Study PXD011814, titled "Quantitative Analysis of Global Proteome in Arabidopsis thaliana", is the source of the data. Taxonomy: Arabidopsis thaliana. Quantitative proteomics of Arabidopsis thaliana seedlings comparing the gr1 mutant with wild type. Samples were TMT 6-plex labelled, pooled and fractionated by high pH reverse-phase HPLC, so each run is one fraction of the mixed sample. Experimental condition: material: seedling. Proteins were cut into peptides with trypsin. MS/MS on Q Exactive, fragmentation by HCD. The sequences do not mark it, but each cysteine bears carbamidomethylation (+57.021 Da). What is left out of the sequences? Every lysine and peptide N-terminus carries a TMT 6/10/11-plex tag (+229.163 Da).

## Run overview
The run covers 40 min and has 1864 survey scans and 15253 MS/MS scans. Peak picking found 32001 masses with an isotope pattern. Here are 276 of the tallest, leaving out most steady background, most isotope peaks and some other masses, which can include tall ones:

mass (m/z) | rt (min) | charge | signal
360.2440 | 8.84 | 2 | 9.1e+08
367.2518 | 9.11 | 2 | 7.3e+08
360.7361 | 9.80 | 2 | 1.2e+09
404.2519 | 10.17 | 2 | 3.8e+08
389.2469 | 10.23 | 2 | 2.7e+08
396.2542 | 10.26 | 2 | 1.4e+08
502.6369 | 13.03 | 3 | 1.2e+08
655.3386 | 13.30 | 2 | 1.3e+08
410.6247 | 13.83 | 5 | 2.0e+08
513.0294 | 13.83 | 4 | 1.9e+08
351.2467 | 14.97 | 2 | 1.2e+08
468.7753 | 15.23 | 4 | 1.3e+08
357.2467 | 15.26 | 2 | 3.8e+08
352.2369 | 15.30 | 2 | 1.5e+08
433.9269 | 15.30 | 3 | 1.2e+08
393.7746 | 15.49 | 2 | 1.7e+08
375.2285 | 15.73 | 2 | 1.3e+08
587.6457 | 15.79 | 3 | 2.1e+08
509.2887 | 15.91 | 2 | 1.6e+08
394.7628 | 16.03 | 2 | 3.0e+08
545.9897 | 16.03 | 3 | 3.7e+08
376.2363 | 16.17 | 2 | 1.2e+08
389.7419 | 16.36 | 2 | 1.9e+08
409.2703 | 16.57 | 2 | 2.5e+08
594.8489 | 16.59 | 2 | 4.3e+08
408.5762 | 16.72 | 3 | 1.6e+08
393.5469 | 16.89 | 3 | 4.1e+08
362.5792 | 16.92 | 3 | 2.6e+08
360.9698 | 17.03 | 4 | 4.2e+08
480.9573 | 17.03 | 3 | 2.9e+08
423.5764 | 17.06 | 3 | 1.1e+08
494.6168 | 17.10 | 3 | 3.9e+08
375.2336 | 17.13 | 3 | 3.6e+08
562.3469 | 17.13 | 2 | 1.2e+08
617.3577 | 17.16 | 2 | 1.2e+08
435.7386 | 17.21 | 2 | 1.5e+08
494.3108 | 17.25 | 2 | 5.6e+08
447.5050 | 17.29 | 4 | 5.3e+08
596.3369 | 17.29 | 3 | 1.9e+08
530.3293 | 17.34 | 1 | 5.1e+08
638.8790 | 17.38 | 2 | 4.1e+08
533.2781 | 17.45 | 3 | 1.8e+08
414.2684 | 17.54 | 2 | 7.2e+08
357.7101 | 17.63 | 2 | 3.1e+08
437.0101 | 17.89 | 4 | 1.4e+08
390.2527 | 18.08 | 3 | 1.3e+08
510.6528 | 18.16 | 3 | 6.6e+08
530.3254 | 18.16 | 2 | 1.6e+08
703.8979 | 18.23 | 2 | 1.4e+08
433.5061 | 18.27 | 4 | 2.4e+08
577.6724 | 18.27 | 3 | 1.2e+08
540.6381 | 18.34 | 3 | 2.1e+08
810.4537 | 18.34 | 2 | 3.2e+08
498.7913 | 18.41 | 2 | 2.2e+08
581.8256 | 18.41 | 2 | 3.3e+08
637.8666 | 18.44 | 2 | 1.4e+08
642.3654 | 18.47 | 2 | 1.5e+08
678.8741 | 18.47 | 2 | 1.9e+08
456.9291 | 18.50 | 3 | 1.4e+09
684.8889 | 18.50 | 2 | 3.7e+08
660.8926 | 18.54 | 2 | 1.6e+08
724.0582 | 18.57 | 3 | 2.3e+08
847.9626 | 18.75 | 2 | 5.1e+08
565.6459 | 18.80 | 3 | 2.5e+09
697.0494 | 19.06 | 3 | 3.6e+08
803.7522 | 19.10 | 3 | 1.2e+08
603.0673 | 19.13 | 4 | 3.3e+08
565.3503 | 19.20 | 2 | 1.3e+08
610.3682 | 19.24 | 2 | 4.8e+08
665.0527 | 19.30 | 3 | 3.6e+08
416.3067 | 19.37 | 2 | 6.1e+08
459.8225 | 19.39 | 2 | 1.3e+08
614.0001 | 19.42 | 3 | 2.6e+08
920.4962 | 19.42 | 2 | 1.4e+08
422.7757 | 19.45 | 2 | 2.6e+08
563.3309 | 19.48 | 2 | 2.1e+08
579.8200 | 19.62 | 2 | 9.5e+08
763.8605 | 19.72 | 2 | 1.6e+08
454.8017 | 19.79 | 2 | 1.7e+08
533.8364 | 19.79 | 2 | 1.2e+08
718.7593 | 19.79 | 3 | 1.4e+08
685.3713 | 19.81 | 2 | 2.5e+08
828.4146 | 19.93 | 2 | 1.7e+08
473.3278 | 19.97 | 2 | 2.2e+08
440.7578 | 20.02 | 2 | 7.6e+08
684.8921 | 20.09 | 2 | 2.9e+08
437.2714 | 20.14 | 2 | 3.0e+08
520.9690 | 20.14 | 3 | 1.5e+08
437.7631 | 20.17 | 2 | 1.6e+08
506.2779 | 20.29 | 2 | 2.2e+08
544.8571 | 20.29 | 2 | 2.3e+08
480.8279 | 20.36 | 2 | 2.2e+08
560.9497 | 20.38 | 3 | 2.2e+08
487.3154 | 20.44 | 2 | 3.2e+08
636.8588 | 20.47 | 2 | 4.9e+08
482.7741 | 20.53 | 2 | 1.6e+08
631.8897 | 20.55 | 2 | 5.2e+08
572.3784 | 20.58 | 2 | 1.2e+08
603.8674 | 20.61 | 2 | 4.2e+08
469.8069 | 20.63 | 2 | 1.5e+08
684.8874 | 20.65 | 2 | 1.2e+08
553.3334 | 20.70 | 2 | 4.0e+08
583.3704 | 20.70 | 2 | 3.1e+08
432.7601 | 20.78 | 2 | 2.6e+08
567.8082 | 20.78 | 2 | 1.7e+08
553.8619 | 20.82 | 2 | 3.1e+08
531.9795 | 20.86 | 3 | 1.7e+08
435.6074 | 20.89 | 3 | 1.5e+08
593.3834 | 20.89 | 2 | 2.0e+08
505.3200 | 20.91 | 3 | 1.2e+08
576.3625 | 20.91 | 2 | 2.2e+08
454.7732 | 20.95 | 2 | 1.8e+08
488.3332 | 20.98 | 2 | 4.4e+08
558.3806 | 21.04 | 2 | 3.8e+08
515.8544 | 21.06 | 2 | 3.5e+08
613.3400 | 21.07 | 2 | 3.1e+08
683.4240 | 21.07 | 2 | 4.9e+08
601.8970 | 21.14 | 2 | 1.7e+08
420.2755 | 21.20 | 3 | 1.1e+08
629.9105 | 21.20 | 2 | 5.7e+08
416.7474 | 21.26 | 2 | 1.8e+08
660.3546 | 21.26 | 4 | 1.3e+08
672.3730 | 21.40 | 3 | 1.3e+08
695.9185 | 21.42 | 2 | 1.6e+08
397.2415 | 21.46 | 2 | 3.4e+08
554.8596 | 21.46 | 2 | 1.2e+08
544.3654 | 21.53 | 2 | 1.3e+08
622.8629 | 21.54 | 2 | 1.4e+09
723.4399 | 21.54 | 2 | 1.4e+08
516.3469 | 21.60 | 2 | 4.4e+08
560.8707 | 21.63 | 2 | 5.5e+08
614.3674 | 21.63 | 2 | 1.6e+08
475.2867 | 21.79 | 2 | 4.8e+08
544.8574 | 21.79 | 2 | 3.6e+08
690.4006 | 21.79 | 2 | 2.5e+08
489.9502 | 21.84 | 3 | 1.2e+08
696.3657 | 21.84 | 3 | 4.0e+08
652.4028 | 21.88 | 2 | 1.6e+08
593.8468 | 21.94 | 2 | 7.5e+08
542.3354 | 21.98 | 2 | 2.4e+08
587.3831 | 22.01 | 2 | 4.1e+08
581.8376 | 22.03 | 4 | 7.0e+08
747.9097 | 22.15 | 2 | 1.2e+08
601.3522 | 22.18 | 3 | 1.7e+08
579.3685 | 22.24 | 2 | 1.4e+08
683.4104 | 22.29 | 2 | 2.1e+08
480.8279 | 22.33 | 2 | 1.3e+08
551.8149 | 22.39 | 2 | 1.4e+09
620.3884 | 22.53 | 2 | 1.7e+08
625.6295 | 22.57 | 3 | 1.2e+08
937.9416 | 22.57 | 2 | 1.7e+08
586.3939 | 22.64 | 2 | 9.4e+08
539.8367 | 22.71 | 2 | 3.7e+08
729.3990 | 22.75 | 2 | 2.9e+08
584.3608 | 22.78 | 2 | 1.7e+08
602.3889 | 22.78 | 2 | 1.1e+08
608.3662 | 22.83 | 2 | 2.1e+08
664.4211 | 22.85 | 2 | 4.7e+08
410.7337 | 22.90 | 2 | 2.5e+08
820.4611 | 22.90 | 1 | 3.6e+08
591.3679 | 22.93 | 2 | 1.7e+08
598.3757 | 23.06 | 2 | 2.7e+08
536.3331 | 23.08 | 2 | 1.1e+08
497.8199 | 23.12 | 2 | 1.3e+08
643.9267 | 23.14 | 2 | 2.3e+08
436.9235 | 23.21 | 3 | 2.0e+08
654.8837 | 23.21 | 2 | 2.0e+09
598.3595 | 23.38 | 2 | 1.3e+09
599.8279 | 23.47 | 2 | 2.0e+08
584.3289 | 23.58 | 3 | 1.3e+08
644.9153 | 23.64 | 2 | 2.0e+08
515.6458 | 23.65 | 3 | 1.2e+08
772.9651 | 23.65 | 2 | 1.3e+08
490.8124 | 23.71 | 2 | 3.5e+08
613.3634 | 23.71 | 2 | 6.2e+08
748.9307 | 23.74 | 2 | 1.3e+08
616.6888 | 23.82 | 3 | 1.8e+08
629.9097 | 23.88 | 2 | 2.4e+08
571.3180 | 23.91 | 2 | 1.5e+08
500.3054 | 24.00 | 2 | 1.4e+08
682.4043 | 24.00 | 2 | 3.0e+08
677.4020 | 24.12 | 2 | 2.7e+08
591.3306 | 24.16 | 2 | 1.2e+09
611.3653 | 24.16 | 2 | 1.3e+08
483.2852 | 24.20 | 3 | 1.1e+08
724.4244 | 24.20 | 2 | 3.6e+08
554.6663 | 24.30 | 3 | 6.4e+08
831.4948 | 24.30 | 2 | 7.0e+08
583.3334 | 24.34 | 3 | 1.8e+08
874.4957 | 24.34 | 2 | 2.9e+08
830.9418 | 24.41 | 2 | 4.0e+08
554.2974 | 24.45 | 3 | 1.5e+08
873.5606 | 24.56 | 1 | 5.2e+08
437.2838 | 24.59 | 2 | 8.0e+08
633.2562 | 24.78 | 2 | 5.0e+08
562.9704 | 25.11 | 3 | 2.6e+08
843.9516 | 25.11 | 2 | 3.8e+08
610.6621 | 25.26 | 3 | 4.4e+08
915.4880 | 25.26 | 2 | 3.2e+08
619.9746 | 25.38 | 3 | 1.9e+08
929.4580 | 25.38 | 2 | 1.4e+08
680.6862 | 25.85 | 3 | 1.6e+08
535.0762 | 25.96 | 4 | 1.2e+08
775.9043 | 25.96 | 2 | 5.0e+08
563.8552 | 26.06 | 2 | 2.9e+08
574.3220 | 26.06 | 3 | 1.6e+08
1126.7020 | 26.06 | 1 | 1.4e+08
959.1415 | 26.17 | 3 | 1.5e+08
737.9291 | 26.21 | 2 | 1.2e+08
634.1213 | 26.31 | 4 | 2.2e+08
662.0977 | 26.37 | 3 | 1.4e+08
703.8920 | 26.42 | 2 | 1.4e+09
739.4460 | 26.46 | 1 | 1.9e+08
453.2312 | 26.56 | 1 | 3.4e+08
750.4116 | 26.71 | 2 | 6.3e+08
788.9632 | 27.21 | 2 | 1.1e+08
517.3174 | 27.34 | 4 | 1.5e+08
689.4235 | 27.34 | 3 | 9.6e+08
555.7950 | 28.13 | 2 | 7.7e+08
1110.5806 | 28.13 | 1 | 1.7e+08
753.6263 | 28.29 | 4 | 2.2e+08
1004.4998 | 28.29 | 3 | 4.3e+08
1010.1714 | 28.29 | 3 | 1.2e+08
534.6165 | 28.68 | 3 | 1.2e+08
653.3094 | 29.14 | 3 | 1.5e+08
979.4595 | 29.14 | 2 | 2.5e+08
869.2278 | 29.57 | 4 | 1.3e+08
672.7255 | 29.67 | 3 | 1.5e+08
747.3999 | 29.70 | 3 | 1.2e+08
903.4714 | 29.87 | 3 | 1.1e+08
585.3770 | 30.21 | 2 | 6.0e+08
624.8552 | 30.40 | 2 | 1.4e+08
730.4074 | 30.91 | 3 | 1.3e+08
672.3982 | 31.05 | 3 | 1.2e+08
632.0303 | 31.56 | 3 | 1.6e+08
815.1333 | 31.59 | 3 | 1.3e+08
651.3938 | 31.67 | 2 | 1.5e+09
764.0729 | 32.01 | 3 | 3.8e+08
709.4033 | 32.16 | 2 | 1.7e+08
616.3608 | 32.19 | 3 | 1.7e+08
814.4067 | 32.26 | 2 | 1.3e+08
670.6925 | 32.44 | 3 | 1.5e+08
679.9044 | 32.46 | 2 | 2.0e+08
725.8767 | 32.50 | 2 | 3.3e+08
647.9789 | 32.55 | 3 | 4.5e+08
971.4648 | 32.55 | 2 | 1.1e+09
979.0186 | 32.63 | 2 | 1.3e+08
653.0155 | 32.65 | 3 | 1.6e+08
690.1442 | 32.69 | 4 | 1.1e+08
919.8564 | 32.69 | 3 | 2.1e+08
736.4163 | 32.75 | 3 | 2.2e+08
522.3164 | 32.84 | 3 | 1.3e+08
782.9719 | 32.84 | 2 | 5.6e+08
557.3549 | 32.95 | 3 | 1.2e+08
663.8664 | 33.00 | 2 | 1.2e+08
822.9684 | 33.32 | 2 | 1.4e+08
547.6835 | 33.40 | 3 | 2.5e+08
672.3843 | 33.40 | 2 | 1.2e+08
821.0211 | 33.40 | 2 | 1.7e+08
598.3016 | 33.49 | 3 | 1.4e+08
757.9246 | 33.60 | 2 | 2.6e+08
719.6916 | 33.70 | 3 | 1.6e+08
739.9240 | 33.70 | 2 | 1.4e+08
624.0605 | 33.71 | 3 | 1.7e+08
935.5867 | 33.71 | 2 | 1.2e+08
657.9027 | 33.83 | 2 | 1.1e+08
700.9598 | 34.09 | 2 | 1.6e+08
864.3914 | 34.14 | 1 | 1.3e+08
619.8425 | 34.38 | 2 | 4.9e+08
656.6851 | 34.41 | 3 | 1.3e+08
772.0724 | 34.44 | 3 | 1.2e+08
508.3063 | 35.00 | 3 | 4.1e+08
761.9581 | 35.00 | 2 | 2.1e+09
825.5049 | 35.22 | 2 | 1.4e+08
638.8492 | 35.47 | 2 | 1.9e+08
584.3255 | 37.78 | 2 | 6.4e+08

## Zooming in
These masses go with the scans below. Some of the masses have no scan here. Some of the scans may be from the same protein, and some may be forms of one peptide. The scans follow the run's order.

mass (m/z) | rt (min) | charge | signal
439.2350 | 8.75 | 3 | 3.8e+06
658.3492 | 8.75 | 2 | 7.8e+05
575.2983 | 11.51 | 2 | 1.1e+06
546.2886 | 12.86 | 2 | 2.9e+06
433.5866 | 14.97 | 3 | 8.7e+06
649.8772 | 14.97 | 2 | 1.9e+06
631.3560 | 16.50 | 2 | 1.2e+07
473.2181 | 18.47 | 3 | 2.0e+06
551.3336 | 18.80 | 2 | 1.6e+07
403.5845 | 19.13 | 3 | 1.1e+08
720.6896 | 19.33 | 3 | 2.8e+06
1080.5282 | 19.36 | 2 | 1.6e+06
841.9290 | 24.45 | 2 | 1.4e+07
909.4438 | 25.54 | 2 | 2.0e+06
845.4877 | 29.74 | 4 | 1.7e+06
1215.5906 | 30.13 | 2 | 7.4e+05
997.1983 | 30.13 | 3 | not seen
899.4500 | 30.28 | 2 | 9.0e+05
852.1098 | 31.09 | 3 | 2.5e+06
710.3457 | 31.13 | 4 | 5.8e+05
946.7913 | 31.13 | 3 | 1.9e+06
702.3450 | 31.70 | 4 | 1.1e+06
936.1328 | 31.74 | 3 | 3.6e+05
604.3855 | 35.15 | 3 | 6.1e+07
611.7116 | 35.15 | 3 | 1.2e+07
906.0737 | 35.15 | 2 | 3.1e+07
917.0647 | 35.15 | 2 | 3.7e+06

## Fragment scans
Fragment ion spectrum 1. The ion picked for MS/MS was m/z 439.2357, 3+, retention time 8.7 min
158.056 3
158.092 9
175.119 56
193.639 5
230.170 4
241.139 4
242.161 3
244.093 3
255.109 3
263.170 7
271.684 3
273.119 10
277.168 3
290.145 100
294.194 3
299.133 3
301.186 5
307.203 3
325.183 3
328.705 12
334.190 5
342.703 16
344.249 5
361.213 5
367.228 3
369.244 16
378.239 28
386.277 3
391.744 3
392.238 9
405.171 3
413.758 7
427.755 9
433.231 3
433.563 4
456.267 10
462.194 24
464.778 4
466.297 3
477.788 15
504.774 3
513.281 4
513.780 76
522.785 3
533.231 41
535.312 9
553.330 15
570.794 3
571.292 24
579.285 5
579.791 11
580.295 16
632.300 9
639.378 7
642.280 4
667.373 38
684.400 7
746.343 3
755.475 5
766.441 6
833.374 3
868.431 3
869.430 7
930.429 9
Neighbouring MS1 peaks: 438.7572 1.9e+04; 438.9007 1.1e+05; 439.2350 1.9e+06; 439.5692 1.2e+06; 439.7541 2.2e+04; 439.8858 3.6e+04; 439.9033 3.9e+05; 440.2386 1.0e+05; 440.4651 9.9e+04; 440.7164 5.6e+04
Labelled peaks: 175.119 [y1], 290.145 [y2], 405.171 [y3], 462.194 [y4], 533.231 [y5], 632.300 [y6], 746.343 [y7], 833.374 [y8], 930.429 [y9], 193.639 [b1^2], 684.400 [b4], 342.703 [b4^2], 392.238 [b5^2], 427.755 [b6^2], 456.267 [b7^2], 513.780 [b8^2], 571.292 [b9^2], 158.092 [y1-17], 273.119 [y2-17], 466.297 [b2-17], 553.330 [b3-17], 277.168 [b3-17^2], 667.373 [b4-17], 334.190 [b4-17^2], 766.441 [b5-17], 504.774 [b8-18^2], 433.231 [p-18^3], 433.563 [p-17^3], 244.093 [internal AGD], 299.133 [internal PSN], 230.170 [intact tag]
Candidates, best first:
1. RPSNVAGDDR (99%)
Source protein: Eukaryotic translation initiation factor 4G (EIF4G, Q76E23)

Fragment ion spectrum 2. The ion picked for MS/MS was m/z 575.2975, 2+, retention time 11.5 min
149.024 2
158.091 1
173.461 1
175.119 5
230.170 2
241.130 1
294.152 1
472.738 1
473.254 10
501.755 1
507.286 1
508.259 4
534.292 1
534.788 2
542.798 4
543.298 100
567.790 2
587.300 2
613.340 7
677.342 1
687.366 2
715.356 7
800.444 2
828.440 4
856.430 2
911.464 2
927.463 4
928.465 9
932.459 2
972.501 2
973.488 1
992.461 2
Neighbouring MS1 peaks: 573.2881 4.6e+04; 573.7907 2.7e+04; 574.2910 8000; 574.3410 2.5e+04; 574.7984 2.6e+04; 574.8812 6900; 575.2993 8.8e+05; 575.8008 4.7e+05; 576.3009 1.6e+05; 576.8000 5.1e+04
Labelled peaks: 175.119 [y1], 677.342 [y5], 473.254 [b3], 587.300 [b4], 715.356 [b5], 828.440 [b6], 158.091 [y1-17], 613.340 [y5-64], 687.366 [a5], 800.444 [a6], 543.298 [p-64^2], 230.170 [intact tag]
Candidates, best first:
1. GADNQLM(ox)R (99%)
Source protein: Eukaryotic translation initiation factor 4G (EIF4G, Q76E23)

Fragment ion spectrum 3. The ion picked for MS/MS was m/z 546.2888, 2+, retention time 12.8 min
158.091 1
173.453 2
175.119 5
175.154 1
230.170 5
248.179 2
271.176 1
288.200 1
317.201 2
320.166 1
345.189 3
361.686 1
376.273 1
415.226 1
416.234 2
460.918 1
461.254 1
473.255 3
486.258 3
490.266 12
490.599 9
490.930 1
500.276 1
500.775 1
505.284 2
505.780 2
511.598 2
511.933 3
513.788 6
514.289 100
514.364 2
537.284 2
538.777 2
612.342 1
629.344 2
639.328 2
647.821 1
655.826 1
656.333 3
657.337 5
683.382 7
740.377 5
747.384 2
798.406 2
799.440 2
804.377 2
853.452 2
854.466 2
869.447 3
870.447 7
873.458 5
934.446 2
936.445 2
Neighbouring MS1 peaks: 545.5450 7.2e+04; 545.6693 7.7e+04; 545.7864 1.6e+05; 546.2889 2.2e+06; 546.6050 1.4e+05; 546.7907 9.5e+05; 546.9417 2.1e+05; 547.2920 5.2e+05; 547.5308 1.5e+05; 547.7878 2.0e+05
Labelled peaks: 175.119 [y1], 288.200 [y2], 747.384 [y7], 416.234 [b2], 473.255 [b3], 657.337 [b5], 804.377 [b6], 158.091 [y1-17], 271.176 [y2-17], 612.342 [y6-64], 683.382 [y7-64], 639.328 [b5-18], 740.377 [b6-64], 317.201 [a1], 629.344 [a5], 514.289 [p-64^2], 537.284 [p-18^2], 230.170 [intact tag]
Candidates, best first:
1. DAGPSM(ox)IR (90%)
Source protein: Protein SUPPRESSOR OF QUENCHING 1, chloroplastic (SOQ1, Q8VZ10)

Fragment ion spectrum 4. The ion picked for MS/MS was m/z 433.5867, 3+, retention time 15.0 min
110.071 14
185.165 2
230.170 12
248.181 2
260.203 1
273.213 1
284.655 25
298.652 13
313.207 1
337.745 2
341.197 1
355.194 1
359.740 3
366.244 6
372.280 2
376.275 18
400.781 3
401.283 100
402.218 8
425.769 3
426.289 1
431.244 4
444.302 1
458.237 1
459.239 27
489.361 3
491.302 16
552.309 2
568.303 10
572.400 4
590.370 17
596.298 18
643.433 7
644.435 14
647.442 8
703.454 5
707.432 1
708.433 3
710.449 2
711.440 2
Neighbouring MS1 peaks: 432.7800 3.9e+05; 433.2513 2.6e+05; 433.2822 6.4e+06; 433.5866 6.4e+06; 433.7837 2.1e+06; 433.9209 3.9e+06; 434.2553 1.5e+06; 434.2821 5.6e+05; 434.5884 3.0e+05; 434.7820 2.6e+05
Labelled peaks: 376.275 [y1], 491.302 [y2], 590.370 [y3], 703.454 [y4], 402.218 [b2], 459.239 [b3], 596.298 [b4], 298.652 [b4^2], 355.194 [b5^2], 431.244 [a3], 568.303 [a4], 110.071 [imm H], 230.170 [intact tag]
Candidates, best first:
1. GDGHLVDK (99%)
Source protein: 6-phosphogluconate dehydrogenase, decarboxylating 2 (PGD2, Q9FWA3)

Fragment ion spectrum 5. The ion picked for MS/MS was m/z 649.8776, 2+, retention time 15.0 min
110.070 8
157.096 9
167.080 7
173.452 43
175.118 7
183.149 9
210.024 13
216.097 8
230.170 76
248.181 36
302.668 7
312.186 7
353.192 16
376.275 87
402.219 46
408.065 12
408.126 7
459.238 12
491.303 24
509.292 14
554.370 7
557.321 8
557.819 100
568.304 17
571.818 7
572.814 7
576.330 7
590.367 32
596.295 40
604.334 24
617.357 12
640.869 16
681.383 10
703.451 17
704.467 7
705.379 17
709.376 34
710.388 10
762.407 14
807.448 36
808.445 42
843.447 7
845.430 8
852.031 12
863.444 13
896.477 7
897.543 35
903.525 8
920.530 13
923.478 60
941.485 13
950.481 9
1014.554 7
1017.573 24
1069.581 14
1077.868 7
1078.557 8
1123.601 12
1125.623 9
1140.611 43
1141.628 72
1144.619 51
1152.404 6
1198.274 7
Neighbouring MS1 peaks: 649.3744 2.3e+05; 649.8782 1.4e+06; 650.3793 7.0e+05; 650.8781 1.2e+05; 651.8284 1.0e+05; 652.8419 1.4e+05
The same neutral mass as scan 4, at another charge and at about the same time. Recurring here: scan 4's b2, b3, b4, y1, y2, y3 and y4.
Labelled peaks: 376.275 [y1], 491.303 [y2], 590.367 [y3], 703.451 [y4], 897.543 [y6], 402.219 [b2], 459.238 [b3], 596.295 [b4], 709.376 [b5], 808.445 [b6], 923.478 [b7], 568.304 [a4], 681.383 [a5], 640.869 [p-18^2], 110.070 [imm H], 230.170 [intact tag]
Candidates, best first:
1. GDGHLVDK (99%)
Source protein: 6-phosphogluconate dehydrogenase, decarboxylating 2 (PGD2, Q9FWA3)

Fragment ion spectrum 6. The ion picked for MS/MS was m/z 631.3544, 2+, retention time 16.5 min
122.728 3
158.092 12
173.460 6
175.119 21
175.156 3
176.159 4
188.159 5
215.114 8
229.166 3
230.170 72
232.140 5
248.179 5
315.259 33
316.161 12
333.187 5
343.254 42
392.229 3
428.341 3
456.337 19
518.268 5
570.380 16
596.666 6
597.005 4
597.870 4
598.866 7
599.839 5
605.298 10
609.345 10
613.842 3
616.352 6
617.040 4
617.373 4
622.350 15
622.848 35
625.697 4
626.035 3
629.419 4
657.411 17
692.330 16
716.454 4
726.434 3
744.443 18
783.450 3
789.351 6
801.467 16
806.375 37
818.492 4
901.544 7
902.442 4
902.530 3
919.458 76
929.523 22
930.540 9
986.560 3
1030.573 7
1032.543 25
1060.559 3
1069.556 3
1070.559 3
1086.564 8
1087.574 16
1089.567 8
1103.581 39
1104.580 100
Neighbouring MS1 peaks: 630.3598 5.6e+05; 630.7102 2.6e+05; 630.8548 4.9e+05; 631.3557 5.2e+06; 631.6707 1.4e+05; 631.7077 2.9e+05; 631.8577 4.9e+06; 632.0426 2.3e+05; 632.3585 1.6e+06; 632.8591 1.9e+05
Labelled peaks: 175.119 [y1], 232.140 [y2], 333.187 [y3], 518.268 [y5], 605.298 [y6], 692.330 [y7], 806.375 [y8], 919.458 [y9], 343.254 [b1], 456.337 [b2], 570.380 [b3], 657.411 [b4], 744.443 [b5], 801.467 [b6], 929.523 [b7], 1030.573 [b8], 158.092 [y1-17], 215.114 [y2-17], 316.161 [y3-17], 789.351 [y8-17], 726.434 [b5-18], 783.450 [b6-18], 1070.559 [b9-17], 315.259 [a1], 428.341 [a2], 629.419 [a4], 622.350 [p-18^2], 622.848 [p-17^2], 230.170 [intact tag]
Candidates, best first:
1. ILNSSGQTGR (99%)
Source protein: Mitochondrial import inner membrane translocase subunit TIM23-2 (TIM23-2, Q38820)

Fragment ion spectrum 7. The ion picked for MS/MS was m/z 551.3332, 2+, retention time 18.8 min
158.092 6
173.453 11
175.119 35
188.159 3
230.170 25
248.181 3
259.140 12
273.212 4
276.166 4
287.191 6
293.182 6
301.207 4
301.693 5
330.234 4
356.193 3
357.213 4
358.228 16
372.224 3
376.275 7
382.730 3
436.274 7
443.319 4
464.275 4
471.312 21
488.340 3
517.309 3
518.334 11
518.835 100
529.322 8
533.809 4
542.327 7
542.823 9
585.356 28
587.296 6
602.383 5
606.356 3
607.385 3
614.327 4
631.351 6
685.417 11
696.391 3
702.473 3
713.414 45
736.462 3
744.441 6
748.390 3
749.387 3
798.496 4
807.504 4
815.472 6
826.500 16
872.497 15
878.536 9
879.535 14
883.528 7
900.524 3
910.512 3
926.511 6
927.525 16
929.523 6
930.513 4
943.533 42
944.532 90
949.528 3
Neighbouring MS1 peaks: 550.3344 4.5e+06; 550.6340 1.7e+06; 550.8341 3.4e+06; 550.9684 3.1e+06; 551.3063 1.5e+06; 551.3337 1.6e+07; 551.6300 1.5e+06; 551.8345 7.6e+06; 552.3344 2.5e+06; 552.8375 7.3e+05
Labelled peaks: 175.119 [y1], 276.166 [y2], 517.309 [y4], 631.351 [y5], 744.441 [y6], 815.472 [y7], 287.191 [b1], 358.228 [b2], 471.312 [b3], 585.356 [b4], 713.414 [b5], 826.500 [b6], 158.092 [y1-17], 259.140 [y2-17], 372.224 [y3-17], 614.327 [y5-17], 696.391 [b5-17], 910.512 [b7-17], 330.234 [a2], 443.319 [a3], 685.417 [a5], 542.327 [p-18^2], 542.823 [p-17^2], 356.193 [internal LNQ], 230.170 [intact tag]
Candidates, best first:
1. GALNQLTR (90%)
2. GAINQLTR (10%)
Leucine and isoleucine cannot be told apart here.
Source protein: Tropinone reductase homolog At5g06060 (At5g06060, Q9LHT0) (or a close relative)

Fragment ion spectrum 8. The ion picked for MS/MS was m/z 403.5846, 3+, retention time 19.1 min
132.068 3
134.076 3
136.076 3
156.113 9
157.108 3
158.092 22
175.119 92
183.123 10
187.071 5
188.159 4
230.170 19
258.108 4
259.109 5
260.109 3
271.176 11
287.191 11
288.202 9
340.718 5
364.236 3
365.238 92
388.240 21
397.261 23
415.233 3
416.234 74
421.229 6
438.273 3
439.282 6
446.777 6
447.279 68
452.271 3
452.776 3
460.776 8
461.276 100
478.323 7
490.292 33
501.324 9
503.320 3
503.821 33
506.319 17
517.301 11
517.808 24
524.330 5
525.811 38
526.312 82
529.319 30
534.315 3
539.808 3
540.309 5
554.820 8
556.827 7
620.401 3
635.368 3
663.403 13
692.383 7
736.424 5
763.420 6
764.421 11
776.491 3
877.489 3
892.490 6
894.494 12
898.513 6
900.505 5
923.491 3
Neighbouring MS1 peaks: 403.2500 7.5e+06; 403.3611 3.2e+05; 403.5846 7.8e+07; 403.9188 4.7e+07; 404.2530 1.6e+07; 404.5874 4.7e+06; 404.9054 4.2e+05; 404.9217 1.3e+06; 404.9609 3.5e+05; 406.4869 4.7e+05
Labelled peaks: none made
Candidates, best first: unidentified

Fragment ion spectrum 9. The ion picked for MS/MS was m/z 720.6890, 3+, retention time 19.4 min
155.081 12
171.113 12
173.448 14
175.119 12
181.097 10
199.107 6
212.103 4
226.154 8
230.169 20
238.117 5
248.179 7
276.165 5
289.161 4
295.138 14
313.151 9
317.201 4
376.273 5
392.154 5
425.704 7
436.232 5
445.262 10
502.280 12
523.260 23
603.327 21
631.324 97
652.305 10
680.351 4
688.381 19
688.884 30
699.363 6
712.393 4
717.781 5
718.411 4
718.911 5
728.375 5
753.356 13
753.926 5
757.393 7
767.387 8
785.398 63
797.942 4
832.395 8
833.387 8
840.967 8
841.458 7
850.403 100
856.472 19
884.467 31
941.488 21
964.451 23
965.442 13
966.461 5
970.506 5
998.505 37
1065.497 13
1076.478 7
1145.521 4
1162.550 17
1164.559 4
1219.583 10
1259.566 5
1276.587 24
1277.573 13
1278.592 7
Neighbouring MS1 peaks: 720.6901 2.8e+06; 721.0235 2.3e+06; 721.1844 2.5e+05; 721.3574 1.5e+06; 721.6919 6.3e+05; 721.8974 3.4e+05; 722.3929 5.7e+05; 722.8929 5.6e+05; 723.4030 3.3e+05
Labelled peaks: 175.119 [y1], 289.161 [y2], 436.232 [y3], 523.260 [y4], 652.305 [y5], 753.356 [y6], 850.403 [y7], 425.704 [y7^2], 964.451 [y8], 1065.497 [y9], 1162.550 [y10], 1219.583 [y11], 1276.587 [y12], 317.201 [b1], 445.262 [b2], 502.280 [b3], 631.324 [b4], 728.375 [b5], 785.398 [b6], 884.467 [b7], 941.488 [b8], 998.505 [b9], 832.395 [y7-18], 833.387 [y7-17], 1145.521 [y10-17], 1259.566 [y12-17], 767.387 [b6-18], 603.327 [a4], 856.472 [a7], 155.081 [internal PG], 171.113 [internal PT-28], 181.097 [internal PT-18], 199.107 [internal PT], 212.103 [internal NP], 295.138 [internal PTN-18], 313.151 [internal PTN], 230.169 [intact tag]
Candidates, best first:
1. SQGEPGVGGPTNPTESFNR (99%)
Source protein: a variant or close relative of Eukaryotic translation initiation factor 4G (EIF4G, Q76E23)

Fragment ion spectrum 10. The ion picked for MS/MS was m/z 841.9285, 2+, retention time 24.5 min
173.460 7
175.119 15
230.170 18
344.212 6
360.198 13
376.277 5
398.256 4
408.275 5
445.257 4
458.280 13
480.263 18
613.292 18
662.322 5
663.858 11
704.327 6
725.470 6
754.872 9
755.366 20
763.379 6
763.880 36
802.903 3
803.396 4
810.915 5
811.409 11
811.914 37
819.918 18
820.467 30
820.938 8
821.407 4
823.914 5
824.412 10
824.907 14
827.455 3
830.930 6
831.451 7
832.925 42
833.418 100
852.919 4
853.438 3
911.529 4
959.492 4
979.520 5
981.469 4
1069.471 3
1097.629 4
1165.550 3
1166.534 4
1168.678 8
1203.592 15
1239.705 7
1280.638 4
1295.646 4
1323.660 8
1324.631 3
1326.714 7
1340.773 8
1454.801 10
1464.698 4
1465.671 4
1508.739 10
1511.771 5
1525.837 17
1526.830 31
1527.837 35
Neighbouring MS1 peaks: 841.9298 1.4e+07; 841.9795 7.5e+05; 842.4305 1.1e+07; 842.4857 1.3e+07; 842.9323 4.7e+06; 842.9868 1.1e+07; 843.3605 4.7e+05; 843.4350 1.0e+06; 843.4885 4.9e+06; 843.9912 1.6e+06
Labelled peaks: none made
Candidates, best first: no confident match

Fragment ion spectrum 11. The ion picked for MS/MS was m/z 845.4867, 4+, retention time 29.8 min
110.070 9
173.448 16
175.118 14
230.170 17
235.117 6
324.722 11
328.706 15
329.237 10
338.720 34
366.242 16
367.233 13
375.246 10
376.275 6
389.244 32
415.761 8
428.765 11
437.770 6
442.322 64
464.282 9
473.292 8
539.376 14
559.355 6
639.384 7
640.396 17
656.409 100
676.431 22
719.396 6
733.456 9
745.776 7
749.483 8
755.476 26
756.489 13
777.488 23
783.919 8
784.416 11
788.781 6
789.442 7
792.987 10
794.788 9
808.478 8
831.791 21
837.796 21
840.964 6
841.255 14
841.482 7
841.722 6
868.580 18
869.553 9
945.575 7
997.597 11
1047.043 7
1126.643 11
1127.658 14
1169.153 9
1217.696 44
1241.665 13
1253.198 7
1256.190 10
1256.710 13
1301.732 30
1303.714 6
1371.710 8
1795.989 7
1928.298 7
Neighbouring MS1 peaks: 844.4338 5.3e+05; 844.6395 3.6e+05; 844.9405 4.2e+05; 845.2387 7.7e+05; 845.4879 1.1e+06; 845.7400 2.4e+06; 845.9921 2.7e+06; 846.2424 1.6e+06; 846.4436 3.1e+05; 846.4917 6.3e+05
Labelled peaks: 175.118 [y1], 559.355 [y5], 656.409 [y6], 328.706 [y6^2], 755.476 [y7], 997.597 [y9], 1126.643 [y10], 1241.665 [y11], 1169.153 [y19^2], 1217.696 [y20^2], 1253.198 [y21^2], 1301.732 [y22^2], 329.237 [b1], 442.322 [b2], 539.376 [b3], 676.431 [b4], 338.720 [b4^2], 777.488 [b5], 389.244 [b5^2], 437.770 [b6^2], 945.575 [b7], 473.292 [b7^2], 792.987 [b11^2], 794.788 [b18^3], 1256.190 [b19^2], 837.796 [b19^3], 639.384 [y6-17], 783.919 [y14-18^2], 784.416 [y14-17^2], 840.964 [y15-17^2], 428.765 [b6-18^2], 464.282 [b7-18^2], 1303.714 [b20-18^2], 749.483 [a5], 235.117 [internal PH], 640.396 [internal PGQK], 110.070 [imm H], 230.170 [intact tag]
Candidates, best first:
1. VIPHTPAPGQKPITLEDEELVPSALIR (99%)
Source protein: Plant UBX domain-containing protein 2 (PUX2, Q9ZU93)

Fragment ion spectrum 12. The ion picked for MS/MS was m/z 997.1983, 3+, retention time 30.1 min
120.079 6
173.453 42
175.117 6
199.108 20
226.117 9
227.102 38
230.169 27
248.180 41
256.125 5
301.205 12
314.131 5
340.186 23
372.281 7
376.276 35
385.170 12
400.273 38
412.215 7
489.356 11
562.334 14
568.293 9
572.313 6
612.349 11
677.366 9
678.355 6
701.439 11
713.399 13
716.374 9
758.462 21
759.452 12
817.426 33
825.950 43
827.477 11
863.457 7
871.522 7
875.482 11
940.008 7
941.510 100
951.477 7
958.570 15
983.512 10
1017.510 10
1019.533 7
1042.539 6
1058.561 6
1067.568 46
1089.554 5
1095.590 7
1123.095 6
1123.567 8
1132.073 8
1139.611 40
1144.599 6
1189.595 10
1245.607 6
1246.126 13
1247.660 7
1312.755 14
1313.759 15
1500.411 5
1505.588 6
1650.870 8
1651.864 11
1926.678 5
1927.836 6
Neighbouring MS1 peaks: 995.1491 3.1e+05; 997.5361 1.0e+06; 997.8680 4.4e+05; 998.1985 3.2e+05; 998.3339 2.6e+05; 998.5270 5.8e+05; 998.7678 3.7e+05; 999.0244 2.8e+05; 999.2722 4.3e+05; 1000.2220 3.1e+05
Labelled peaks: 376.276 [y1], 489.356 [y2], 701.439 [y4], 758.462 [y5], 958.570 [y7], 1312.755 [y11], 572.313 [b3], 716.374 [b5], 817.426 [b6], 1042.539 [b8], 120.079 [imm F], 230.169 [intact tag], 1313.759 [y11 M+1]
Candidates, best first:
1. NLN(deam)GSTPQTTSFAQPSGISLGPDLK (70%)
2. N(deam)LNGSTPQTTSFAQPSGISLGPDLK (20%)
The site of the modification is ambiguous.
Source protein: Protein SUPPRESSOR OF QUENCHING 1, chloroplastic (SOQ1, Q8VZ10)

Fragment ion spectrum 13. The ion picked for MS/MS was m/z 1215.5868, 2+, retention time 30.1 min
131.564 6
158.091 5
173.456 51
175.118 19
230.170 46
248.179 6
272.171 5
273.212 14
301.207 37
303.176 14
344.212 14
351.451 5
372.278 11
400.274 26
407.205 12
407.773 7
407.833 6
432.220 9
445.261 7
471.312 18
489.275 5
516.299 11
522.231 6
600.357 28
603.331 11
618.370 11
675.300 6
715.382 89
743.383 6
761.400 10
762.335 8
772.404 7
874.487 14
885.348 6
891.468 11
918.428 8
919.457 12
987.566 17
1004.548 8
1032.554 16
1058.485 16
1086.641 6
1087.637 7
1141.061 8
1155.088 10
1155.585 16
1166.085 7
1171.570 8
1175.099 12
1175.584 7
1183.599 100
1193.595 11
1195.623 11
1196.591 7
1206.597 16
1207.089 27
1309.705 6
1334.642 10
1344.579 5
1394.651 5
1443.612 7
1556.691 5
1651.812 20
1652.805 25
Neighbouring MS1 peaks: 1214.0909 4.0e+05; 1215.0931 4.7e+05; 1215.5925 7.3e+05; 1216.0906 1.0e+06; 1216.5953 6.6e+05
Labelled peaks: 175.118 [y1], 303.176 [y3], 432.220 [y4], 675.300 [y7], 762.335 [y8], 918.428 [y10], 301.207 [b1], 400.274 [b2], 471.312 [b3], 600.357 [b4], 715.382 [b5], 772.404 [b6], 1032.554 [b8], 1195.623 [b9], 158.091 [y1-17], 1058.485 [y12-64], 1171.570 [y13-64], 1651.812 [b14-17], 273.212 [a1], 372.278 [a2], 1183.599 [p-64^2], 1206.597 [p-18^2], 1207.089 [p-17^2], 230.170 [intact tag], 1652.805 [b14-17 M+1]
Candidates, best first:
1. AVAEN(deam)GFLYLGM(ox)GVSGGEEGAR (90%)
Source protein: 6-phosphogluconate dehydrogenase, decarboxylating 2 (PGD2, Q9FWA3)

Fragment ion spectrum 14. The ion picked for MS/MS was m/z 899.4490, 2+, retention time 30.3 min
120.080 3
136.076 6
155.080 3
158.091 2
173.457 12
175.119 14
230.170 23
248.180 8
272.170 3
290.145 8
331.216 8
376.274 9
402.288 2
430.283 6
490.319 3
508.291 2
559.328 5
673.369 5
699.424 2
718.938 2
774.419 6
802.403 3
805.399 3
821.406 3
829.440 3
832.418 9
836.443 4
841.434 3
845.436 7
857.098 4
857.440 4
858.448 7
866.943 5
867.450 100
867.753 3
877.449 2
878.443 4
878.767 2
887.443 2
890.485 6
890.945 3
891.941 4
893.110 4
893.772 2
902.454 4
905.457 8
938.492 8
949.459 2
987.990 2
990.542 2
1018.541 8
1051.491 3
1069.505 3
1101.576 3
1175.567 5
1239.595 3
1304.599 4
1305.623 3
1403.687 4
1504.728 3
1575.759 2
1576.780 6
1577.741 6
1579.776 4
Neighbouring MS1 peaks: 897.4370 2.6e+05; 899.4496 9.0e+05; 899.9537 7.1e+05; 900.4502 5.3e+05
Labelled peaks: 175.119 [y1], 290.145 [y2], 331.216 [b1], 430.283 [b2], 559.328 [b3], 673.369 [b4], 774.419 [b5], 905.457 [b6], 1018.541 [b7], 158.091 [y1-17], 829.440 [y7-64], 1175.567 [y10-64], 1403.687 [y12-64], 887.443 [b6-18], 1101.576 [b8-64], 402.288 [a2], 990.542 [a7], 867.450 [p-64^2], 230.170 [intact tag]
Candidates, best first:
1. TVENTMLM(ox)LTEDR (99%)
Source protein: Magnesium protoporphyrin IX methyltransferase, chloroplastic (CHLM, Q9SW18)

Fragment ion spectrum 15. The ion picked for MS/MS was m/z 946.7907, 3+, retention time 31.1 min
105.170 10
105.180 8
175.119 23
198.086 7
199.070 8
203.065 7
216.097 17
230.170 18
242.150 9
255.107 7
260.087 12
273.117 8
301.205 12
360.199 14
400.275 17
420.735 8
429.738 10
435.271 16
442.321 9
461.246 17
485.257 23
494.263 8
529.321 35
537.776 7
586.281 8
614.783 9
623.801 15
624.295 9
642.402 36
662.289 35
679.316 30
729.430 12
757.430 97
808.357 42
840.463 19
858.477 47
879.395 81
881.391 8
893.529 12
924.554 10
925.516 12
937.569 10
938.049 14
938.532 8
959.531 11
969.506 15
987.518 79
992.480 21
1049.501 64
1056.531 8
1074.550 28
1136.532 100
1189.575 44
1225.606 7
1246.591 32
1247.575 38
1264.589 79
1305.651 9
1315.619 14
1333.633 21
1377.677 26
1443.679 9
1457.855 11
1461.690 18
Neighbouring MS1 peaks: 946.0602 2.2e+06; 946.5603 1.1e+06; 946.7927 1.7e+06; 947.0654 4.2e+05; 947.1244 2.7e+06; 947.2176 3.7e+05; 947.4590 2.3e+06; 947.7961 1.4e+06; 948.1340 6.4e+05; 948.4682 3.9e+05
Labelled peaks: 175.119 [y1], 360.199 [y3], 461.246 [y4], 679.316 [y5], 808.357 [y6], 879.395 [y7], 992.480 [y8], 1049.501 [y9], 1136.532 [y10], 1264.589 [y11], 1377.677 [y12], 301.205 [b1], 400.275 [b2], 529.321 [b3], 642.402 [b4], 757.430 [b5], 858.477 [b6], 987.518 [b7], 1074.550 [b8], 1189.575 [b9], 1246.591 [b10], 1333.633 [b11], 1461.690 [b12], 662.289 [y5-17], 1247.575 [y11-17], 840.463 [b6-18], 969.506 [b7-18], 1056.531 [b8-18], 1315.619 [b11-18], 1443.679 [b12-18], 729.430 [a5], 198.086 [internal SQ-18], 203.065 [internal SD], 216.097 [internal SQ], 242.150 [internal QI], 255.107 [internal GSQ-18], 260.087 [internal SDG], 273.117 [internal GSQ], 230.170 [intact tag]
Candidates, best first:
1. AVELDTESDGSQIQSGLAEW(diox)TGQR (90%)
Source protein: Glutaredoxin-C2 (GRXC2, Q9FNE2)

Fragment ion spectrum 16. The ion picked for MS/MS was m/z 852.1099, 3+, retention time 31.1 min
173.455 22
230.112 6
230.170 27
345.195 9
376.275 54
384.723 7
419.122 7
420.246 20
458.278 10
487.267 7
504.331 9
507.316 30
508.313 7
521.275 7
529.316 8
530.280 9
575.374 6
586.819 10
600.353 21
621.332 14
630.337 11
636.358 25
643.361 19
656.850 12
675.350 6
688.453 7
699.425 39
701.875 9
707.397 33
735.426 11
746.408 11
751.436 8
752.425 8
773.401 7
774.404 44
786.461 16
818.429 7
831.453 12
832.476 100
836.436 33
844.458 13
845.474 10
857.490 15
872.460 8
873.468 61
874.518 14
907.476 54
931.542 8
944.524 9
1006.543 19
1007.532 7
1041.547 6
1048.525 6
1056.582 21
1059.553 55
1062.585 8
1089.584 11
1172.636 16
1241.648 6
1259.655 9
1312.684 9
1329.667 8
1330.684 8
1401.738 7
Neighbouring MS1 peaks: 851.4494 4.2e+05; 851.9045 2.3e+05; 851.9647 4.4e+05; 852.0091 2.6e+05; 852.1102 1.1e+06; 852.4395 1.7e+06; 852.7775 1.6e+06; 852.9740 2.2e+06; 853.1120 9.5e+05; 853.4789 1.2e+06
Labelled peaks: 376.275 [y1], 507.316 [y2], 636.358 [y3], 707.397 [y4], 836.436 [y5], 907.476 [y6], 1006.543 [y7], 487.267 [b3], 600.353 [b4], 699.425 [b5], 786.461 [b6], 857.490 [b7], 944.524 [b8], 1059.553 [b9], 1172.636 [b10], 1259.655 [b11], 1401.738 [b13], 345.195 [y4-18^2], 818.429 [y5-18], 1089.584 [y8-64], 1041.547 [b9-18], 1241.648 [b11-18], 1312.684 [b12-18], 230.112 [internal SAA], 230.170 [intact tag]
Candidates, best first:
1. EGAIVSASDISAAM(ox)VAEAEMK (99%)
Source protein: Magnesium protoporphyrin IX methyltransferase, chloroplastic (CHLM, Q9SW18)

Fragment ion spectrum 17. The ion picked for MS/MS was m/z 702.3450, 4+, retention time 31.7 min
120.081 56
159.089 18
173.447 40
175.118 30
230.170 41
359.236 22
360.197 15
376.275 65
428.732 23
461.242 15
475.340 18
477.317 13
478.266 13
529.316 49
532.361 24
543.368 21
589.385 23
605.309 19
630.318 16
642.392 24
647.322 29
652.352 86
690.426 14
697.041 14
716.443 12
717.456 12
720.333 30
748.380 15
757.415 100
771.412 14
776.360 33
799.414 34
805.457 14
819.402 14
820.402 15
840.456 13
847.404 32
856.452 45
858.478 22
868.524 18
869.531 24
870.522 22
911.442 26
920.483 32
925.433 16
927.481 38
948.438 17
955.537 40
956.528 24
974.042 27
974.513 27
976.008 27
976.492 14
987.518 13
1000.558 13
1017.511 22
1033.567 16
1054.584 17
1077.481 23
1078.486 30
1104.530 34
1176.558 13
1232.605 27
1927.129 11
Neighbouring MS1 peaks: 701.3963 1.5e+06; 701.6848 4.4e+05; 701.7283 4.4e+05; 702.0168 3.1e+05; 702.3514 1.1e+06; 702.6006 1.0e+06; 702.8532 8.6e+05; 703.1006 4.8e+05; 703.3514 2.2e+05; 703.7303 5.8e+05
Relative to scan 15, the neutral mass is about 32.00 Da lighter. Recurring here: that scan's b3, b4, b5, b6, b7, y1, y3 and y4. Moved by the same mass: scan 15's y5 to 647.322, y6 to 776.360, y7 to 847.404, y9 to 1017.511, y10 to 1104.530.
Labelled peaks: 175.118 [y1], 360.197 [y3], 461.242 [y4], 647.322 [y5], 776.360 [y6], 847.404 [y7], 1017.511 [y9], 1104.530 [y10], 1232.605 [y11], 529.316 [b3], 642.392 [b4], 757.415 [b5], 858.478 [b6], 987.518 [b7], 840.456 [b6-18], 159.089 [imm W], 230.170 [intact tag]
Candidates, best first:
1. AVELDTESDGSQIQSGLAEWTGQR (99%)
Source protein: Glutaredoxin-C2 (GRXC2, Q9FNE2)

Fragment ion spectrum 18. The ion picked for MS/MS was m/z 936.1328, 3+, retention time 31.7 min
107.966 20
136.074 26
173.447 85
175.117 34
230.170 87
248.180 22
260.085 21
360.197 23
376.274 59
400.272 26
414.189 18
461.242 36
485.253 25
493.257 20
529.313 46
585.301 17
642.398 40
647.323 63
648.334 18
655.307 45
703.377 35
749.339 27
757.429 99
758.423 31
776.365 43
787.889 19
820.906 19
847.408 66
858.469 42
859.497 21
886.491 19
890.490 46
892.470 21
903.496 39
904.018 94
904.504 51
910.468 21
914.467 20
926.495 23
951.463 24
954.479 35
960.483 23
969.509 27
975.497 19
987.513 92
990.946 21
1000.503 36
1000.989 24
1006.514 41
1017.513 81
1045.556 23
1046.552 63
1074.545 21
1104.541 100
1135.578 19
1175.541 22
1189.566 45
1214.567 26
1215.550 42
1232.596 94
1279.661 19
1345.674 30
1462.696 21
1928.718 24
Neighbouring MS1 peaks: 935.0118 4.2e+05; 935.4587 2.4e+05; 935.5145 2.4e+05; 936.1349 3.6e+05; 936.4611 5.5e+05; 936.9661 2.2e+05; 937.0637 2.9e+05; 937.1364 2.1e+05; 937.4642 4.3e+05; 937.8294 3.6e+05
Same neutral mass as scan 17, at another charge and at about the same time. The peaks in common include scan 17's y3, y4, y5, y6, y7, y9, y10 and y11.
Labelled peaks: 175.117 [y1], 360.197 [y3], 461.242 [y4], 647.323 [y5], 776.365 [y6], 847.408 [y7], 960.483 [y8], 1017.513 [y9], 1104.541 [y10], 1232.596 [y11], 1345.674 [y12], 400.272 [b2], 529.313 [b3], 642.398 [b4], 757.429 [b5], 858.469 [b6], 987.513 [b7], 1074.545 [b8], 1189.566 [b9], 1214.567 [y11-18], 1215.550 [y11-17], 969.509 [b7-18], 1046.552 [a8], 260.085 [internal SDG], 230.170 [intact tag]
Candidates, best first:
1. AVELDTESDGSQIQSGLAEWTGQR (90%)
Source protein: Glutaredoxin-C2 (GRXC2, Q9FNE2)

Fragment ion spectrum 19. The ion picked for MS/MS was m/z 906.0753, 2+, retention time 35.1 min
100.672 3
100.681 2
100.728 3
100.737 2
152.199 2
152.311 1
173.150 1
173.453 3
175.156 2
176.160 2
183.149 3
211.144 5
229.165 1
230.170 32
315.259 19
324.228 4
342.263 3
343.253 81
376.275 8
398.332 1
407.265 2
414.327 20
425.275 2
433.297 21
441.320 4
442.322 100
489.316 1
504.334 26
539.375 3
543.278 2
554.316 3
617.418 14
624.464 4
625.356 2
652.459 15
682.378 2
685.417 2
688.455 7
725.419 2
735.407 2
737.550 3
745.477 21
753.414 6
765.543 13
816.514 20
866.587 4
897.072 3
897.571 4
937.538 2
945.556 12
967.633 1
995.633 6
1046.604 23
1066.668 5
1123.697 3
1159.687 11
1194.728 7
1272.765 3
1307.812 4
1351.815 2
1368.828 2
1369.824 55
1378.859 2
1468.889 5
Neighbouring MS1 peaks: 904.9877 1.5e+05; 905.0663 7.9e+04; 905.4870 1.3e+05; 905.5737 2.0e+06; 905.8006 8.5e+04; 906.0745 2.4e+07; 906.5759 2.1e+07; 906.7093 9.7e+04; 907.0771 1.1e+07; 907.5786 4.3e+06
Labelled peaks: 376.275 [y1], 433.297 [y2], 504.334 [y3], 617.418 [y4], 688.455 [y5], 745.477 [y6], 816.514 [y7], 945.556 [y8], 1046.604 [y9], 1159.687 [y10], 1272.765 [y11], 1369.824 [y12], 685.417 [y12^2], 1468.889 [y13], 343.253 [b1], 442.322 [b2], 539.375 [b3], 652.459 [b4], 765.543 [b5], 866.587 [b6], 995.633 [b7], 1066.668 [b8], 1123.697 [b9], 1194.728 [b10], 1307.812 [b11], 1378.859 [b12], 1351.815 [y12-18], 315.259 [a1], 414.327 [a2], 624.464 [a4], 737.550 [a5], 967.633 [a7], 897.072 [p-18^2], 183.149 [internal PL-28], 211.144 [internal PL], 324.228 [internal PLL], 425.275 [internal PLLT], 554.316 [internal PLLTE], 625.356 [internal PLLTEA], 230.170 [intact tag], 897.571 [p-18^2 M+1]
Candidates, best first:
1. LVPLLTEAGAIAGK (99%)
Source protein: Glutaredoxin-C2 (GRXC2, Q9FNE2)

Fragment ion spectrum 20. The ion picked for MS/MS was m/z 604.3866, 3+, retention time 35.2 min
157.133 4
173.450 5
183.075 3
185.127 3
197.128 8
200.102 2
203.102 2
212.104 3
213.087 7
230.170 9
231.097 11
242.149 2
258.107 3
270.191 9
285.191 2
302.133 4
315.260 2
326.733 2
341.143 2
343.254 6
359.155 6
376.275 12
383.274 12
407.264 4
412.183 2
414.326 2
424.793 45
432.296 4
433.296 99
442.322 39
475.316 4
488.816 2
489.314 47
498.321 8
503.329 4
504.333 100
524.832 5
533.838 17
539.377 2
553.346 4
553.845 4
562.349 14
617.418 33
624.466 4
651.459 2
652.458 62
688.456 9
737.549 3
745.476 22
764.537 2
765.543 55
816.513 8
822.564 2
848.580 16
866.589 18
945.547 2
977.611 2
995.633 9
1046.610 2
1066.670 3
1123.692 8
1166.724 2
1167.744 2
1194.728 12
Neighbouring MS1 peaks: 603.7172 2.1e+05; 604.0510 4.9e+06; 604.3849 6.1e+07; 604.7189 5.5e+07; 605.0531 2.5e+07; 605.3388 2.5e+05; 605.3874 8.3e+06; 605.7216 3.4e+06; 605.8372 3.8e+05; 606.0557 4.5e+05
Same neutral mass as scan 19, in a different charge state and at about the same time. Shared peaks include that scan's y2, y3, y4, y5, y6, y7, y8 and y9.
Labelled peaks: 376.275 [y1], 433.296 [y2], 504.333 [y3], 617.418 [y4], 688.456 [y5], 745.476 [y6], 816.513 [y7], 945.547 [y8], 1046.610 [y9], 343.254 [b1], 442.322 [b2], 539.377 [b3], 652.458 [b4], 765.543 [b5], 866.589 [b6], 995.633 [b7], 1066.670 [b8], 1123.692 [b9], 1194.728 [b10], 848.580 [b6-18], 315.260 [a1], 414.326 [a2], 624.466 [a4], 737.549 [a5], 157.133 [internal AI-28], 185.127 [internal AI], 197.128 [internal VP], 200.102 [internal AGA], 203.102 [internal TE-28], 213.087 [internal TE-18], 231.097 [internal TE], 242.149 [internal GAI], 258.107 [internal EAG], 302.133 [internal TEA], 359.155 [internal TEAG], 230.170 [intact tag]
Candidates, best first:
1. LVPLLTEAGAIAGK (99%)
Source protein: Glutaredoxin-C2 (GRXC2, Q9FNE2)

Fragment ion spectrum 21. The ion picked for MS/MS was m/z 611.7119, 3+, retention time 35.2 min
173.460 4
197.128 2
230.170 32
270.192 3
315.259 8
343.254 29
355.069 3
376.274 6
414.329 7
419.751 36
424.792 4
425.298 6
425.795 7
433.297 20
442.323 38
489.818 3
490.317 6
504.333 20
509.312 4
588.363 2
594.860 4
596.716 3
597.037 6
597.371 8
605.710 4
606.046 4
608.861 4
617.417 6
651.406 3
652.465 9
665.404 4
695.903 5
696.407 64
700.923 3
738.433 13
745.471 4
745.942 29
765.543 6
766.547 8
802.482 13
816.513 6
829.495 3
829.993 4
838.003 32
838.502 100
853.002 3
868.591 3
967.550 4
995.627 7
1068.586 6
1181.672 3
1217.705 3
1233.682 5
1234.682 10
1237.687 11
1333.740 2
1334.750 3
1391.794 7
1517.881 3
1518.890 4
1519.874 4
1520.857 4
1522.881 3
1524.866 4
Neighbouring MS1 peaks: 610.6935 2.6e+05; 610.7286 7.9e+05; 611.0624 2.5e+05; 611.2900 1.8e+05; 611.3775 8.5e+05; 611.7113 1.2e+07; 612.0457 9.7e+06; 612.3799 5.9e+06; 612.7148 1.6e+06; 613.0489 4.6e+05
Labelled peaks: none made
Candidates, best first: not identified

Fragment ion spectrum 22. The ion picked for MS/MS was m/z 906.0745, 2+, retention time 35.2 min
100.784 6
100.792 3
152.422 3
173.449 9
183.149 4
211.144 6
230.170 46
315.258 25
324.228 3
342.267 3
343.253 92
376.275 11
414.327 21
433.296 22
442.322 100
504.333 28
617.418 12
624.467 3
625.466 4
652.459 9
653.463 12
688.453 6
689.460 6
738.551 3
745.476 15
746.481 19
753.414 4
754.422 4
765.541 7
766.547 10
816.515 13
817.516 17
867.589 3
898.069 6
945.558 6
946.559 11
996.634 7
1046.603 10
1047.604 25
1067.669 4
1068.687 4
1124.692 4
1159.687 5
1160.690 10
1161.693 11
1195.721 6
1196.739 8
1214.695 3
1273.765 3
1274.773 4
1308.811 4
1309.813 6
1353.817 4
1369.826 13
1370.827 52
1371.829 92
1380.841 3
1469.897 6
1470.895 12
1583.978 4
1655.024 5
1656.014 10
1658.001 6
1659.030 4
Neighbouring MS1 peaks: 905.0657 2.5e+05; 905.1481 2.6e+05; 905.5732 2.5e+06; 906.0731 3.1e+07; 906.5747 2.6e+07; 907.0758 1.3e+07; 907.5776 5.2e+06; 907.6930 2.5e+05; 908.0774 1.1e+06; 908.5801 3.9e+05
The same precursor as scan 19 and at about the same time. Shared peaks include scan 19's y4, y5, y6, y7, y8, y9, y10 and y12.
Labelled peaks: 376.275 [y1], 433.296 [y2], 504.333 [y3], 617.418 [y4], 688.453 [y5], 745.476 [y6], 816.515 [y7], 945.558 [y8], 1046.603 [y9], 1159.687 [y10], 1369.826 [y12], 343.253 [b1], 442.322 [b2], 652.459 [b4], 765.541 [b5], 315.258 [a1], 414.327 [a2], 624.467 [a4], 183.149 [internal PL-28], 211.144 [internal PL], 324.228 [internal PLL], 230.170 [intact tag]
Candidates, best first:
1. LVPLLTEAGAIAGK (99%)
Source protein: Glutaredoxin-C2 (GRXC2, Q9FNE2)

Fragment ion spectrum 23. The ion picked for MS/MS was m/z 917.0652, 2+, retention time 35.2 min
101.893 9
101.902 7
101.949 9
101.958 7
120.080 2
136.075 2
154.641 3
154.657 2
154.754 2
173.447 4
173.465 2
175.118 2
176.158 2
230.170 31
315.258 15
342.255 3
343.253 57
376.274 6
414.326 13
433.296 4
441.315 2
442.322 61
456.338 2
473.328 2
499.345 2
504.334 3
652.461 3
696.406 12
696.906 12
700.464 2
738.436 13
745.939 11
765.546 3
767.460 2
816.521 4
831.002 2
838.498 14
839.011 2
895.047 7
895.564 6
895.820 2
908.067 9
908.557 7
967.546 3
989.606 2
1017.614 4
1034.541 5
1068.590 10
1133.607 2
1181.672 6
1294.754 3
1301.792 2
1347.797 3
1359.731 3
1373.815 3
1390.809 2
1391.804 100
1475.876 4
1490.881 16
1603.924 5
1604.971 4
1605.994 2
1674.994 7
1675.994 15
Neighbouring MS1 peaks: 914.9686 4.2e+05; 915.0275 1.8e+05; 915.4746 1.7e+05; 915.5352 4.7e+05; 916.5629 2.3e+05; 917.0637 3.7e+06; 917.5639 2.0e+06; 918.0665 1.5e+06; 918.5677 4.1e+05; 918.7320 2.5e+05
Against scan 20, the neutral mass is about 21.98 Da heavier. Shared peaks include scan 20's b1, b2, b4, b5, y1, y2, y3 and y7. Moved by the same mass: scan 20's b7 to 1017.614, y8 to 967.546, y9 to 1068.590.
Labelled peaks: 376.274 [y1], 433.296 [y2], 504.334 [y3], 816.521 [y7], 967.546 [y8], 1068.590 [y9], 1181.672 [y10], 1294.754 [y11], 1391.804 [y12], 696.406 [y12^2], 1490.881 [y13], 745.939 [y13^2], 343.253 [b1], 442.322 [b2], 652.461 [b4], 765.546 [b5], 1017.614 [b7], 1373.815 [y12-18], 315.258 [a1], 414.326 [a2], 908.067 [p-18^2], 908.557 [p-17^2], 230.170 [intact tag], 696.906 [y12^2 M+1]
Candidates, best first:
1. LVPLLTEAGAIAGK with a sodium ion in place of a proton (+21.982 Da); the site is not settled (90%)
Source protein: Glutaredoxin-C2 (GRXC2, Q9FNE2)

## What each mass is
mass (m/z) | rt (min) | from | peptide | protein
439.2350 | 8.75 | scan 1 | RPSNVAGDDR | EIF4G
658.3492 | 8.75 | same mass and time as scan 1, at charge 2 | RPSNVAGDDR | EIF4G
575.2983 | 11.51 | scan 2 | GADNQLM(ox)R | EIF4G
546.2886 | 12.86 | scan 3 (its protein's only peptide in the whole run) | DAGPSM(ox)IR | SOQ1 (rests on one peptide)
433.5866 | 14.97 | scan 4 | GDGHLVDK | PGD2
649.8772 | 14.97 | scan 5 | GDGHLVDK | PGD2
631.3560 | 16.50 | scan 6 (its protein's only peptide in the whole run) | ILNSSGQTGR | TIM23-2 (rests on one peptide)
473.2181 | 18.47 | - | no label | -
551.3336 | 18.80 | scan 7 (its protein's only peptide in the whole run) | GALNQLTR | At5g06060 (or a close relative) (rests on one peptide)
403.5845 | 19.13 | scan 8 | no label | -
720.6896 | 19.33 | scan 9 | SQGEPGVGGPTNPTESFNR | a variant or close relative of EIF4G
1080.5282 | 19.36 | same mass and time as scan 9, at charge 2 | SQGEPGVGGPTNPTESFNR | a variant or close relative of EIF4G
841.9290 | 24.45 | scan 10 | no label | -
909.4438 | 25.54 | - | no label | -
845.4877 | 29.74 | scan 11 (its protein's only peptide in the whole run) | VIPHTPAPGQKPITLEDEELVPSALIR | PUX2 (rests on one peptide)
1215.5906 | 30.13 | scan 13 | AVAEN(deam)GFLYLGM(ox)GVSGGEEGAR | PGD2
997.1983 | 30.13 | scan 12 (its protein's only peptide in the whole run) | NLN(deam)GSTPQTTSFAQPSGISLGPDLK (site uncertain) | SOQ1 (rests on one peptide)
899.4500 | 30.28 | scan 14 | TVENTMLM(ox)LTEDR | CHLM
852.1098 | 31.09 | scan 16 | EGAIVSASDISAAM(ox)VAEAEMK | CHLM
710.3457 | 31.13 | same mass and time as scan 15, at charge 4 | AVELDTESDGSQIQSGLAEW(diox)TGQR | GRXC2
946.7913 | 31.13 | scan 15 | AVELDTESDGSQIQSGLAEW(diox)TGQR | GRXC2
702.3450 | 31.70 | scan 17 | AVELDTESDGSQIQSGLAEWTGQR | GRXC2
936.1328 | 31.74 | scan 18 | AVELDTESDGSQIQSGLAEWTGQR | GRXC2
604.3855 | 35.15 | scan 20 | LVPLLTEAGAIAGK | GRXC2
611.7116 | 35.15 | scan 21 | no label | -
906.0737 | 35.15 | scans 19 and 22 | LVPLLTEAGAIAGK | GRXC2
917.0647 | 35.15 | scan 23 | LVPLLTEAGAIAGK, carrying a sodium ion in place of a proton (+21.982 Da) at an undetermined site | GRXC2

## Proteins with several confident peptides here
- Scans 1, 2 and 9: 3 peptides of Eukaryotic translation initiation factor 4G (EIF4G, Q76E23) or of its close relatives.
- Scans 3 and 12: 2 peptides of Protein SUPPRESSOR OF QUENCHING 1, chloroplastic (SOQ1, Q8VZ10). These scans cover residues 271-278 and 727-751 of its 1055 residues.
- Scans 4, 5 and 13: 2 peptides of 6-phosphogluconate dehydrogenase, decarboxylating 2 (PGD2, Q9FWA3). These scans cover residues 119-140 and 251-258 of its 486 residues.
- Scans 14 and 16: 2 peptides of Magnesium protoporphyrin IX methyltransferase, chloroplastic (CHLM, Q9SW18). These scans cover residues 129-141 and 165-185 of its 312 residues.
- Scans 15, 17, 18, 19, 20, 22 and 23: 2 peptides of Glutaredoxin-C2 (GRXC2, Q9FNE2). These scans cover residues 42-65 and 92-105 of its 111 residues.